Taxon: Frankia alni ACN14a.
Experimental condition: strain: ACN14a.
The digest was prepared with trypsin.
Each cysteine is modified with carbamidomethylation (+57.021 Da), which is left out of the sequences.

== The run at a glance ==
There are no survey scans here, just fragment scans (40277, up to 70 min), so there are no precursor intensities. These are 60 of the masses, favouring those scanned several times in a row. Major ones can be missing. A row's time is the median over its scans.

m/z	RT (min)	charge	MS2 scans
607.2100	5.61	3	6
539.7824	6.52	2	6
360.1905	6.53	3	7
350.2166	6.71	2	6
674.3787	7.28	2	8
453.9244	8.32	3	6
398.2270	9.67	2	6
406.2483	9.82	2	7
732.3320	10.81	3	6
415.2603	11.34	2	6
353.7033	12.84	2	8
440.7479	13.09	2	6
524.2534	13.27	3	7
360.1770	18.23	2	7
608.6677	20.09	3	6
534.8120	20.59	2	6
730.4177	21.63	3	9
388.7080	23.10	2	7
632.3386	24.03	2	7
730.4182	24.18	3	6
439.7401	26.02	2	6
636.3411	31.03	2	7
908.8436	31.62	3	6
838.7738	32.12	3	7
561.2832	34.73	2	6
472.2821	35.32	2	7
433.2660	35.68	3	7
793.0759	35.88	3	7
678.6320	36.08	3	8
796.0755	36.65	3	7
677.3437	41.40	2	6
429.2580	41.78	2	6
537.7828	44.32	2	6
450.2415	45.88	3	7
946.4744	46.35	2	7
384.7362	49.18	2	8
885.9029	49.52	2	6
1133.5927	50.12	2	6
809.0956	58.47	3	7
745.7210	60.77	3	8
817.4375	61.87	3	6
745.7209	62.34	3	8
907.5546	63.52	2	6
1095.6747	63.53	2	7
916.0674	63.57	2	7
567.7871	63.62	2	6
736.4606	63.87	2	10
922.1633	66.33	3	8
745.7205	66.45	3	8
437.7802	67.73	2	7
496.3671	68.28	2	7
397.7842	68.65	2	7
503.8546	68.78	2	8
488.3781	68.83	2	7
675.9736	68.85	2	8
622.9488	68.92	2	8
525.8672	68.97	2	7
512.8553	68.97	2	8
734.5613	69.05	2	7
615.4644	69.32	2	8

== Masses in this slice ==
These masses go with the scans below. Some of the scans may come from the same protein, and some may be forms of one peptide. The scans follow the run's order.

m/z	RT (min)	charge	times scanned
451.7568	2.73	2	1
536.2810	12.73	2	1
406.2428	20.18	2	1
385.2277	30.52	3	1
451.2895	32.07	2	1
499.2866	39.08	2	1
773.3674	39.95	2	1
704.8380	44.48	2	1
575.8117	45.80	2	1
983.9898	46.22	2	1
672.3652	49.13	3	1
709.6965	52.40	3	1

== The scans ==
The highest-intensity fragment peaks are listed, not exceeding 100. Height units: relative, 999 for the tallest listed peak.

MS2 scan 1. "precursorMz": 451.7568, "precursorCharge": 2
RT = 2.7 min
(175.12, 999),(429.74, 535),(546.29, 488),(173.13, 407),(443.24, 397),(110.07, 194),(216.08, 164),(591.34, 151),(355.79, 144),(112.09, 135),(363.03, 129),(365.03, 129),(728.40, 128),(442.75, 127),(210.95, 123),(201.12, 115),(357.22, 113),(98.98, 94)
Candidate: TVRPHHR
Probability correct: 98%
Not ruled out: none
Ion assignments:
Imm-H 110.07
Imm-R-NH3 112.09
a2 173.13
y1 175.12
b2 201.12
b3 357.22
p-H2O 2+ 442.75
p-NH3 2+ 443.24
y4 546.29
b5 591.34
b6 728.40

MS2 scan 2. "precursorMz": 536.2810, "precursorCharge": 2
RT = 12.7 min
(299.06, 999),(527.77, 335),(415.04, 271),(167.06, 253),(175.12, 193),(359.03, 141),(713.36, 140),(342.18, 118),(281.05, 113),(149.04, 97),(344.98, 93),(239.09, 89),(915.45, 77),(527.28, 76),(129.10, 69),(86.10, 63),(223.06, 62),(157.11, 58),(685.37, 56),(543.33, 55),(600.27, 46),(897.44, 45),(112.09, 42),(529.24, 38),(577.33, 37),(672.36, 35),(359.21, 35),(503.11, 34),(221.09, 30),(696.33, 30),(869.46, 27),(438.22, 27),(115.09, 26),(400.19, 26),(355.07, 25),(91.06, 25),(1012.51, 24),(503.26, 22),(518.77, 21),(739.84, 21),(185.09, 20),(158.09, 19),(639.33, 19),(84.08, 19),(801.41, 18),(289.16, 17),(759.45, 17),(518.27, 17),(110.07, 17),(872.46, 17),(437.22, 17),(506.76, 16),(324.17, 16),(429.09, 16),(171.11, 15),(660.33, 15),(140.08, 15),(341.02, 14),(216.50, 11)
Candidate: RNEEALPSR
Probability correct: 99%
Not ruled out: none
Ion assignments:
Imm-L/I 86.10
Imm-R-NH3 112.09
y1-H2O 157.11
y1-NH3 158.09
y1 175.12
y3-NH3 342.18
y3 359.21
b3 400.19
p-H2O 2+ 527.28
p-NH3 2+ 527.77
b4 529.24
y5 543.33
b5 600.27
y6 672.36
a6 685.37
b6-NH3 696.33
b6 713.36
y7 801.41
b8 897.44
y8 915.45

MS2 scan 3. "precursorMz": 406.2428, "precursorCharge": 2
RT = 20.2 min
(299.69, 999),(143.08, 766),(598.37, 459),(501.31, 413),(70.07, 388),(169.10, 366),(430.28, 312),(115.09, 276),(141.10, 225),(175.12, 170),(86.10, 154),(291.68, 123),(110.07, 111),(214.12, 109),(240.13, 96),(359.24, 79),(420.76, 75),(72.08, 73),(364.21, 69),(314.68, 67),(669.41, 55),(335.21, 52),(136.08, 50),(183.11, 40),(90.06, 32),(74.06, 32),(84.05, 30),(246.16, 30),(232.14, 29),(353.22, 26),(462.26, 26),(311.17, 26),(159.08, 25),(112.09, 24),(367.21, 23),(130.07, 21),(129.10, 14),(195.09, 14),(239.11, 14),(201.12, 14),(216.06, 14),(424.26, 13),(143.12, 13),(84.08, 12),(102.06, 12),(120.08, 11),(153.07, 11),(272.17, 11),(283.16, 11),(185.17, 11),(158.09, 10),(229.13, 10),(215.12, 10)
Candidate: AAAPAALAR
Probability correct: 99%
Not ruled out: none
Ion assignments:
Imm-P 70.07
Imm-L/I 86.10
Imm-R-NH3 112.09
a2 115.09
AP-CO internal 141.10
b2 143.08
y1-NH3 158.09
AP internal 169.10
y1 175.12
b3 214.12
y2-NH3 229.13
AAP internal 240.13
y2 246.16
y6 2+ 299.69
b4 311.17
y7 2+ 335.21
PAAL internal 353.22
y3 359.24
PAALA internal 424.26
y4 430.28
y5 501.31
y6 598.37
y7 669.41

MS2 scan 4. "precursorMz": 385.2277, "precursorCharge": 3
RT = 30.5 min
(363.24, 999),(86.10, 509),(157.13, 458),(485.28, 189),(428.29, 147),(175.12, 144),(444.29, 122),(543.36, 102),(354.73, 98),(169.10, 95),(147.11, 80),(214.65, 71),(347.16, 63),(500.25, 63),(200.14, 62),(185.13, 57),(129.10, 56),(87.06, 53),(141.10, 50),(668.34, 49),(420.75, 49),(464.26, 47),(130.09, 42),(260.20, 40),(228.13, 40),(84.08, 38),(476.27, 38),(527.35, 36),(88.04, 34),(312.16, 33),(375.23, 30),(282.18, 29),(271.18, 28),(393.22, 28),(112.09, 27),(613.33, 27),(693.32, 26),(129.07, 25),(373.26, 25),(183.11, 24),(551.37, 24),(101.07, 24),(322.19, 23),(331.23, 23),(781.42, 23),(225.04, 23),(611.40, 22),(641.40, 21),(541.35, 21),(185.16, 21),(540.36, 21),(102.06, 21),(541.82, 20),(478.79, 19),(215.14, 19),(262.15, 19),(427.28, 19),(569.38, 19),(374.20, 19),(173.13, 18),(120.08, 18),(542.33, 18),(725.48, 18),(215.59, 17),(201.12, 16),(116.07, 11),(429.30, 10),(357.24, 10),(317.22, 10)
Candidate: AIEDPALLRR
Probability correct: 99%
Not ruled out: none
Ion assignments:
Imm-L/I 86.10
Imm-D 88.04
Imm-E 102.06
Imm-R-NH3 112.09
PA-CO internal 141.10
a2 157.13
PA internal 169.10
y1 175.12
b2 185.13
PAL internal 282.18
y6-NH3 2+ 354.73
y6 2+ 363.24
y7 2+ 420.75
y3-NH3 427.28
y8-H2O 2+ 476.27
y8 2+ 485.28
y4-NH3 540.36
y9 2+ 541.82
PALLR internal 551.37
y5-NH3 611.40
y6 725.48

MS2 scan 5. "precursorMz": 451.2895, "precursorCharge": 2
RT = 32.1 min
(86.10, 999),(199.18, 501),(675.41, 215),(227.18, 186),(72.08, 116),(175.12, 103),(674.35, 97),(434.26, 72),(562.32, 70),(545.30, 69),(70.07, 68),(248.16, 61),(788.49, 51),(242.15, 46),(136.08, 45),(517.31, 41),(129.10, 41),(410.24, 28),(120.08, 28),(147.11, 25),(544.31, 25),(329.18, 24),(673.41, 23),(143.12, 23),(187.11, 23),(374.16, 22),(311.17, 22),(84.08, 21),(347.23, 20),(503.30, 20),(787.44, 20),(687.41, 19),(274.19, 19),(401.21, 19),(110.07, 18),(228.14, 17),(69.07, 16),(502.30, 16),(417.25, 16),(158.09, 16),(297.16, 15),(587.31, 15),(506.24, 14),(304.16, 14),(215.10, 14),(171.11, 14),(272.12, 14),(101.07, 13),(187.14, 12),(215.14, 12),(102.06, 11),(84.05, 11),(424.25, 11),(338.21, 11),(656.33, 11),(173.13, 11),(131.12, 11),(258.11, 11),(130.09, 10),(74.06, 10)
Candidate: ILIQSVTK
Probability correct: 99%
Not ruled out: none
Ion assignments:
Imm-V 72.08
Imm-T 74.06
Imm-Q-NH3 84.05
Imm-K-NH3 84.08
Imm-L/I 86.10
Imm-Q 101.07
y1-H2O 129.10
y1-NH3 130.09
y1 147.11
SV internal 187.11
a2 199.18
b2 227.18
IQ internal 242.15
y2 248.16
IQS-H2O internal 311.17
IQS internal 329.18
y6 2+ 338.21
y3 347.23
y4 434.26
y5-H2O 544.31
y5 562.32
y6 675.41
y7 788.49

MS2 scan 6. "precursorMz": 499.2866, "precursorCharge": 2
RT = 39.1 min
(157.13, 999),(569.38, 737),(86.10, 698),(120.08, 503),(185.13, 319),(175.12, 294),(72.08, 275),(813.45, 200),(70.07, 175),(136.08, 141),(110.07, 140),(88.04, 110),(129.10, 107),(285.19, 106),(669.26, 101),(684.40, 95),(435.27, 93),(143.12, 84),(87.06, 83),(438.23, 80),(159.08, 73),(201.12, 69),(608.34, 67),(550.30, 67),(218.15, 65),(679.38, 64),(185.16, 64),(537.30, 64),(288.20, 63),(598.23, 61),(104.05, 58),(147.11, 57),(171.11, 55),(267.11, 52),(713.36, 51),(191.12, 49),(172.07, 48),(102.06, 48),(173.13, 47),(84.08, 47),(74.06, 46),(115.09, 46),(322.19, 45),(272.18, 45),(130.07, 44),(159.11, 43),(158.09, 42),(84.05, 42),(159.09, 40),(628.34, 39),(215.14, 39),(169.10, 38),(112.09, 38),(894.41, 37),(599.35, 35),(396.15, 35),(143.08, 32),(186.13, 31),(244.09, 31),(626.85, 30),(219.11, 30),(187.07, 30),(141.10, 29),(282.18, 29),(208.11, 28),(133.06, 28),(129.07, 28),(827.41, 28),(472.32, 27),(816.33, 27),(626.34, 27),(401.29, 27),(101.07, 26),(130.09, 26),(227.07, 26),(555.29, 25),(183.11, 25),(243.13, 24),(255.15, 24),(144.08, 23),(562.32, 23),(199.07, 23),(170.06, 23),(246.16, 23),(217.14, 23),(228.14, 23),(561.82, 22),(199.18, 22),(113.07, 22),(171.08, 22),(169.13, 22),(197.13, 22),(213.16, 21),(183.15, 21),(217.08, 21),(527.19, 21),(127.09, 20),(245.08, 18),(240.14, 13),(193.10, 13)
Against scan 4, this peptide measures about 156.10 Da lighter. Shared peaks include scan 4's b2 and y1. Moved by the same mass, divided by the ion's charge: that scan's y6 to 569.38 (y5 here), y6 2+ to 285.19 (y5 2+ here).
Candidate: AIEDPALLR
Probability correct: 99%
Not ruled out: none
Ion assignments:
Imm-P 70.07
Imm-E-H2O 84.05
Imm-L/I 86.10
Imm-D 88.04
Imm-E 102.06
Imm-R-NH3 112.09
PA-CO internal 141.10
a2 157.13
y1-NH3 158.09
PA internal 169.10
y1 175.12
b2 185.13
IE-CO internal 215.14
ED-CO internal 217.08
ED-H2O internal 227.07
IE internal 243.13
ED internal 245.08
PAL internal 282.18
y5 2+ 285.19
y2 288.20
y3 401.29
y4 472.32
y5 569.38
y6 684.40
y7 813.45
Probable co-eluting peptide: HEEMAAFAAVGYAK [z=3] - y1 147.11, y2 218.15, b2 267.11, b3 396.15, y4 438.23, b4 527.19, y5 537.30, b5 598.23, y6 608.34, b6 669.26, y7 679.38, b7 816.33

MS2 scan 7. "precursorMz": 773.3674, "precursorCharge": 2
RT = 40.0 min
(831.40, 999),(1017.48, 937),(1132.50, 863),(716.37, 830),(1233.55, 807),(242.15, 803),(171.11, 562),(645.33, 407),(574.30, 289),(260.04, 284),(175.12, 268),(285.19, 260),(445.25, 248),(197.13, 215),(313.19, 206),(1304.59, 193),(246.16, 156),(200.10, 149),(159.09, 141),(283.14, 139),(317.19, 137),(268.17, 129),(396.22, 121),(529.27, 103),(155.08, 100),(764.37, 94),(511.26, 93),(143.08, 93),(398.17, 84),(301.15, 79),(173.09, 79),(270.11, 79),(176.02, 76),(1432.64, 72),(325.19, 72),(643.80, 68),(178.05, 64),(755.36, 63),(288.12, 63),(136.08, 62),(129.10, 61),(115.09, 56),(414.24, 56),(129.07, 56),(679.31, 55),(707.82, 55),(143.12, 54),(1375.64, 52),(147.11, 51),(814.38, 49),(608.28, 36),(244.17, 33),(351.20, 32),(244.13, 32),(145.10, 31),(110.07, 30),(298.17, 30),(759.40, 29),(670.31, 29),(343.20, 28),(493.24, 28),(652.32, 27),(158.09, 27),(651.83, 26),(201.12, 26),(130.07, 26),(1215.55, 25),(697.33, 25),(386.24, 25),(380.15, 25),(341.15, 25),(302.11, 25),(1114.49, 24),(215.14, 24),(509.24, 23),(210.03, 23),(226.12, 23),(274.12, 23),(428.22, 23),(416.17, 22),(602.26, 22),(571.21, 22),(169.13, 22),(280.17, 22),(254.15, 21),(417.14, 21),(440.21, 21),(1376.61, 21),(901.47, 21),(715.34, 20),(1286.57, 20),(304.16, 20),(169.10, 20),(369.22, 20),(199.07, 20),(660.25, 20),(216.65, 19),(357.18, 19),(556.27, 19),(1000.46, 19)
Candidate: LGAATDWDAAEQAAR
Probability correct: 99%
Not ruled out: none
Ion assignments:
AA-CO internal 115.09
GA internal 129.07
AA internal 143.08
a2 143.12
AT-CO internal 145.10
AT-H2O internal 155.08
y1-NH3 158.09
Imm-W 159.09
b2 171.11
AT internal 173.09
y1 175.12
QA internal 200.10
AAT-H2O internal 226.12
b3 242.15
AAT internal 244.13
y2 246.16
ATD-H2O internal 270.11
DW-CO internal 274.12
a4 285.19
ATD internal 288.12
GAAT internal 301.15
DW internal 302.11
b4 313.19
y3 317.19
b5-H2O 396.22
b5 414.24
DWD internal 417.14
y4 445.25
y9 2+ 509.24
b6 529.27
y5 574.30
y11-H2O 2+ 608.28
y12-H2O 2+ 643.80
y6 645.33
y13-H2O 2+ 679.31
b7-H2O 697.33
y14-H2O 2+ 707.82
b7 715.34
y7 716.37
y8-NH3 814.38
y8 831.40
y9-NH3 1000.46
y9 1017.48
y10-H2O 1114.49
y10 1132.50
y11-H2O 1215.55
y11 1233.55
y12-H2O 1286.57
y12 1304.59
y13 1375.64
y14 1432.64

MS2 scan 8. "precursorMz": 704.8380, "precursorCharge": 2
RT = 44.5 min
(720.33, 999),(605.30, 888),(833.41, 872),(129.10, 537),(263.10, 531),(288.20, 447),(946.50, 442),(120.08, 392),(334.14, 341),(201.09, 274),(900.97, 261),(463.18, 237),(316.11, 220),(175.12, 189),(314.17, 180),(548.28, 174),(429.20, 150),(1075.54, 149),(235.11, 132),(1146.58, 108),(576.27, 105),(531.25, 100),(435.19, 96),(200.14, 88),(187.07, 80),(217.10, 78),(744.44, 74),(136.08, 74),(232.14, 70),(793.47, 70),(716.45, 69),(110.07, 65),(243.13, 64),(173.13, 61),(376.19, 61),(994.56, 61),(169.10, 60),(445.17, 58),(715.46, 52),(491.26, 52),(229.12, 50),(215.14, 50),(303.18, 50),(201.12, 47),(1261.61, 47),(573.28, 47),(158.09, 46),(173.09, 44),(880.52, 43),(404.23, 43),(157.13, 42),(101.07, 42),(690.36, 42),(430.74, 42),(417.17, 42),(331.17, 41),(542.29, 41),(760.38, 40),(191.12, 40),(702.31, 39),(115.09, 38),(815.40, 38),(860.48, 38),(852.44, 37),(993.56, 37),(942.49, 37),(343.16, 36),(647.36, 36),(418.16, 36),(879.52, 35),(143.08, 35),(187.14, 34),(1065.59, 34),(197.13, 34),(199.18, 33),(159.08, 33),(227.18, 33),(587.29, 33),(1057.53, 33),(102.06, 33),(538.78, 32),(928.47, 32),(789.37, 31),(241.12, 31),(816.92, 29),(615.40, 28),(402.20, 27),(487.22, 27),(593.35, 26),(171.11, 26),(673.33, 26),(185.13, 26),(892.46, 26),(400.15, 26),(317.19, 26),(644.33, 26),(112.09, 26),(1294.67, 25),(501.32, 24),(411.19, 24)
Candidate: FDAELLDGGSTAGR
Probability correct: 99%
Not ruled out: none
Ion assignments:
Imm-E 102.06
Imm-R-NH3 112.09
Imm-F 120.08
y1-NH3 158.09
DA-CO internal 159.08
TA internal 173.09
y1 175.12
DA internal 187.07
LL-CO internal 199.18
AE internal 201.09
EL-CO internal 215.14
LL internal 227.18
LD internal 229.12
y2 232.14
a2 235.11
EL internal 243.13
b2 263.10
y3 303.18
AEL internal 314.17
DAE internal 316.11
b3 334.14
LDGG internal 343.16
y4 404.23
DAEL internal 429.20
a4 435.19
b4-H2O 445.17
b4 463.18
y5 491.26
y6 548.28
b5 576.27
y7-H2O 587.29
y7 605.30
y8-H2O 702.31
y8 720.33
y9-H2O 815.40
y9 833.41
y10 946.50
y11-H2O 1057.53
y11 1075.54
y12 1146.58
y13 1261.61

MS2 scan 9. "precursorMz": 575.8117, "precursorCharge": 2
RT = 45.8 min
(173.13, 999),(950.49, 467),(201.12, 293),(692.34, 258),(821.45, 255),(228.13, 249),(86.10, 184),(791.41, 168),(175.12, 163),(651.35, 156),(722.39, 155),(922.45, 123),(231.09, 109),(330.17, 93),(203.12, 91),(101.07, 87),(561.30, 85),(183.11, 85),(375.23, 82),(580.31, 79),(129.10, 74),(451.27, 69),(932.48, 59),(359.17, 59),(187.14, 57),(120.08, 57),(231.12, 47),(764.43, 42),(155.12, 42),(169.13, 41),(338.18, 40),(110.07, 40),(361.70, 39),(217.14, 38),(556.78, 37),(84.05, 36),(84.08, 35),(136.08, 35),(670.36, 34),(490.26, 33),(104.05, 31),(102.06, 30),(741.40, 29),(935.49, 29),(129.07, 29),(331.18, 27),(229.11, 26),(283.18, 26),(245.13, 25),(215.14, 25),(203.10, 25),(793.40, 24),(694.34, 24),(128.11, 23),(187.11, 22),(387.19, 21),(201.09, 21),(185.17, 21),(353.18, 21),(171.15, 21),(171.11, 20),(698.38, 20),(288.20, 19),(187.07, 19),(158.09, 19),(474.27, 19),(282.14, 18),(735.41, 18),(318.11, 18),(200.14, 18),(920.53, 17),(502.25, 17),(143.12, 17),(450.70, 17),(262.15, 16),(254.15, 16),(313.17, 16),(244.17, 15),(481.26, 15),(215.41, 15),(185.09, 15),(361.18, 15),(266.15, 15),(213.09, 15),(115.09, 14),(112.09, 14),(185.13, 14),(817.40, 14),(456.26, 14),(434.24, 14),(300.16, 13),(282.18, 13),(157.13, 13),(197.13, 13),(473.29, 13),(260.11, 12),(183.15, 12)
Candidate: TVEGLAELYR
Probability correct: 99%
Not ruled out: none
Ion assignments:
Imm-E-H2O 84.05
Imm-L/I 86.10
Imm-E 102.06
Imm-R-NH3 112.09
Imm-Y 136.08
GL-CO internal 143.12
LA-CO internal 157.13
y1-NH3 158.09
GL internal 171.11
a2 173.13
y1 175.12
b2-H2O 183.11
LA internal 185.13
EG internal 187.07
AE internal 201.09
b2 201.12
EGL-H2O internal 282.14
EGL internal 300.16
b3 330.17
y2 338.18
b4 387.19
y3-NH3 434.24
y3 451.27
y4 580.31
y5 651.35
y6 764.43
y7 821.45
y8-H2O 932.48
y8 950.49
Probable co-eluting peptide: GAVMVMADLSR [z=2] - b2 129.07, b3 228.13, y2 262.15, b4 359.17, y3 375.23, y4 490.26, y5 561.30, y6 692.34, y7 791.41, y8 922.45

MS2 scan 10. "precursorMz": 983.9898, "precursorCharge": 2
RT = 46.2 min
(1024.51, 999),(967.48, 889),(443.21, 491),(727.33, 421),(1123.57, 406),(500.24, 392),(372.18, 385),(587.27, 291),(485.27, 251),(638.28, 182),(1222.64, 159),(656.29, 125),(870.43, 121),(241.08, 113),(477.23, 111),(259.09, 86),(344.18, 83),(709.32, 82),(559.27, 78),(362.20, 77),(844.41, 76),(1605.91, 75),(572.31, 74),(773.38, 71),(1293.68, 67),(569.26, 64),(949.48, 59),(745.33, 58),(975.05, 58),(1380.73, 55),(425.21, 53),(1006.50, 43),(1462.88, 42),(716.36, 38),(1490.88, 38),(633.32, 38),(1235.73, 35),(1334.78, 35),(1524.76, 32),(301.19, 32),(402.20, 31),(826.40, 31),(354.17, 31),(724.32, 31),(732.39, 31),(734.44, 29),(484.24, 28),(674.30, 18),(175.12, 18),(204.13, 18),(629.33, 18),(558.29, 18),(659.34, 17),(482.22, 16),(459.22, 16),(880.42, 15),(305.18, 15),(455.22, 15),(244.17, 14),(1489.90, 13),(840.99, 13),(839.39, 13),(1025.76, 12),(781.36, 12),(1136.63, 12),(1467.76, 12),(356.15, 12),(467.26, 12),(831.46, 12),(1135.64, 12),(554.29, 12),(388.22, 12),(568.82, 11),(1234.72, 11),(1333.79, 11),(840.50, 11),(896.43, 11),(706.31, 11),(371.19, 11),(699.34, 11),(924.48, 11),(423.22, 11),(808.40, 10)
Candidate: [Acetyl]-SELAGSSAVVGPPGGSSPSGPK
Probability correct: 99%
Not ruled out: none
Ion assignments:
b2-H2O 241.08
y2 244.17
b2 259.09
y3 301.19
a3 344.18
b3-H2O 354.17
y4-NH3 371.19
b3 372.18
y4 388.22
b4-H2O 425.21
b4 443.21
y5-H2O 467.26
b5-H2O 482.22
y11 2+ 484.24
y5 485.27
b5 500.24
y6-H2O 554.29
a6 559.27
b6-H2O 569.26
y6 572.31
b6 587.27
b7-H2O 656.29
y7 659.34
b7 674.30
y8-NH3 699.34
y8 716.36
b8-H2O 727.33
b8 745.33
y9 773.38
b9-H2O 826.40
b9 844.41
y10 870.43
y11-H2O 949.48
y11 967.48
y12-H2O 1006.50
y12 1024.51
y13 1123.57
y14 1222.64
y15 1293.68
y16 1380.73
y17 1467.76
y18 1524.76

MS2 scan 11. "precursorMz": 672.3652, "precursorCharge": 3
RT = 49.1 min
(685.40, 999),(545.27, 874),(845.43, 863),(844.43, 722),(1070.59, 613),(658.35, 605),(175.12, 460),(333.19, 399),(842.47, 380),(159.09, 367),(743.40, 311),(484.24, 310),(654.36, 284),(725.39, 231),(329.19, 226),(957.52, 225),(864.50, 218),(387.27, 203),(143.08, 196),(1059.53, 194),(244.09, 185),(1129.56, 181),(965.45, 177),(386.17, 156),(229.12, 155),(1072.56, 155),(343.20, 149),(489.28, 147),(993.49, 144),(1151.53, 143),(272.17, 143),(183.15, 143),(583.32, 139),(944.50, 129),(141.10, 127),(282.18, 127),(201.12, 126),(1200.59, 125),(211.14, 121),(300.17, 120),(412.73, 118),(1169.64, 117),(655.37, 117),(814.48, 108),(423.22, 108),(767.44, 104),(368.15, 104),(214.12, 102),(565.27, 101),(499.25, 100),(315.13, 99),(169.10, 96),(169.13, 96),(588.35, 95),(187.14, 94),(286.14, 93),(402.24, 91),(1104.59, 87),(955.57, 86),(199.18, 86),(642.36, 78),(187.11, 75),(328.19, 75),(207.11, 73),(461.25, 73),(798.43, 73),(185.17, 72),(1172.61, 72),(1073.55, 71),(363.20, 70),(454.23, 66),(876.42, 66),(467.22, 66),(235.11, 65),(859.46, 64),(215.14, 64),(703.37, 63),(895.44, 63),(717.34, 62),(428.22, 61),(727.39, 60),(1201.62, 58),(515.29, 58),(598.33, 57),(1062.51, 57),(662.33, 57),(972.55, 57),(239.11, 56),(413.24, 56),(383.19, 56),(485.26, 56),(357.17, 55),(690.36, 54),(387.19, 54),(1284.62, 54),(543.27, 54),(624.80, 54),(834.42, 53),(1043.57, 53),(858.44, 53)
Candidate: RLVDTGTVLDVCPVSNLR at M+1
Probability correct: 99%
Not ruled out: none
Ion assignments:
y1 175.12
LVD internal 328.19
y6 2+ 343.20
b7-H2O 2+ 363.20
y3 402.24
b8-H2O 2+ 412.73
y7 2+ 423.22
y4 489.28
y5 588.35
b6 642.36
y6 685.40
b7-H2O 725.39
b7 743.40
a8 814.48
b8 842.47
y7 845.43
y8 944.50
b9 955.57
y9 1059.53
b10 1070.59
b11 1169.64
y10 1172.61

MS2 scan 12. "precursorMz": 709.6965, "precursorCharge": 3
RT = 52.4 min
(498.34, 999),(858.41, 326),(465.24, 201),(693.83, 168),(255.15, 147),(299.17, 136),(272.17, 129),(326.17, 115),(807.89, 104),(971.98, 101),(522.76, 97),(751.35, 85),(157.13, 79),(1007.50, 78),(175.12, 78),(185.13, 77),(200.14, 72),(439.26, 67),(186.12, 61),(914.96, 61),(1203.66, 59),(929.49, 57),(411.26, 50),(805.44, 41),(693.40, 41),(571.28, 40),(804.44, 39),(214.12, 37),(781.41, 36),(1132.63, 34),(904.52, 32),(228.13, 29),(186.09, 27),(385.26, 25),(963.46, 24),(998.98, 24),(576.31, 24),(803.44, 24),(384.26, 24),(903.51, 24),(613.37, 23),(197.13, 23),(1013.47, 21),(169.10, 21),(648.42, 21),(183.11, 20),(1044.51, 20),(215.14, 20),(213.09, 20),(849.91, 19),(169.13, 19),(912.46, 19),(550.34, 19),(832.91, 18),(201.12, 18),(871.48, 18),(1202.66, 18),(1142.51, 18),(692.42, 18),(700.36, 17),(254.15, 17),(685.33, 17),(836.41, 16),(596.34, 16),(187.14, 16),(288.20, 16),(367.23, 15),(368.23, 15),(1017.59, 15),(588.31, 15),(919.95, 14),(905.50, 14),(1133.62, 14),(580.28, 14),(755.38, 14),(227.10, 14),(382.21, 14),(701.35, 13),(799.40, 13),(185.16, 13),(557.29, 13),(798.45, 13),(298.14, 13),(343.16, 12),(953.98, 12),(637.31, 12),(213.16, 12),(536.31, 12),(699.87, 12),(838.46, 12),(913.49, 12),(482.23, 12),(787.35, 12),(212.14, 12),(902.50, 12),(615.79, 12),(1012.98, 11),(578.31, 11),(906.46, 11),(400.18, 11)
Candidate: IANITLDNIDDMPLPCRR
Probability correct: 99%
Not ruled out: none
Ion assignments:
a2 157.13
y1 175.12
b2 185.13
b3 299.17
LDN internal 343.16
y7 2+ 465.24
y8 2+ 522.76
y4-NH3 571.28
y9 2+ 580.28
y4 588.31
y11-NH3 2+ 685.33
y11 2+ 693.83
y12 2+ 751.35
y6-NH3 781.41
y6 798.45
y13 2+ 807.89
y14-NH3 2+ 849.91
y14 2+ 858.41
y7-NH3 912.46
y15 2+ 914.96
y7 929.49
y16-NH3 2+ 963.46
y16 2+ 971.98
y17-NH3 2+ 998.98
y17 2+ 1007.50
y8 1044.51
y9-NH3 1142.51

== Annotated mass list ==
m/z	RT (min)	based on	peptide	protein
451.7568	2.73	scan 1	TVRPHHR	N-acetyltransferase domain-containing protein (Q0RAP3)
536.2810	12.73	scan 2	RNEEALPSR	Adenosine deaminase (Q0RRX3)
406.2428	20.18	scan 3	AAAPAALAR	Adenosine deaminase (Q0RRX3)
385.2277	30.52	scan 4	AIEDPALLRR	Adenosine deaminase (Q0RRX3)
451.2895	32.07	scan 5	ILIQSVTK	N-acetyltransferase domain-containing protein (Q0RAP3)
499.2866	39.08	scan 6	AIEDPALLR	Adenosine deaminase (Q0RRX3)
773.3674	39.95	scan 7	LGAATDWDAAEQAAR	Adenosine deaminase (Q0RRX3)
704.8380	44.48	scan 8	FDAELLDGGSTAGR	Adenosine deaminase (Q0RRX3)
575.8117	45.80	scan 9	TVEGLAELYR	Adenosine deaminase (Q0RRX3)
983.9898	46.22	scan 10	[Acetyl]-SELAGSSAVVGPPGGSSPSGPK	Adenosine deaminase (Q0RRX3)
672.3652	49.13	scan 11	RLVDTGTVLDVCPVSNLR at M+1	Adenosine deaminase (Q0RRX3)
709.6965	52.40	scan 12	IANITLDNIDDMPLPCRR	N-acetyltransferase domain-containing protein (Q0RAP3)

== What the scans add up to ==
- Scans 1, 5 and 12: 3 peptides of N-acetyltransferase domain-containing protein (FRAAL6875, Q0RAP3). These scans cover residues 14-31, 126-133 and 170-176 of its 221 residues.
- Scans 2, 3, 4, 6, 7, 8, 9, 10 and 11: 9 peptides of Adenosine deaminase (FRAAL1027, Q0RRX3). These scans cover residues 2-23, 45-63, 236-262 and 336-373 of its 402 residues.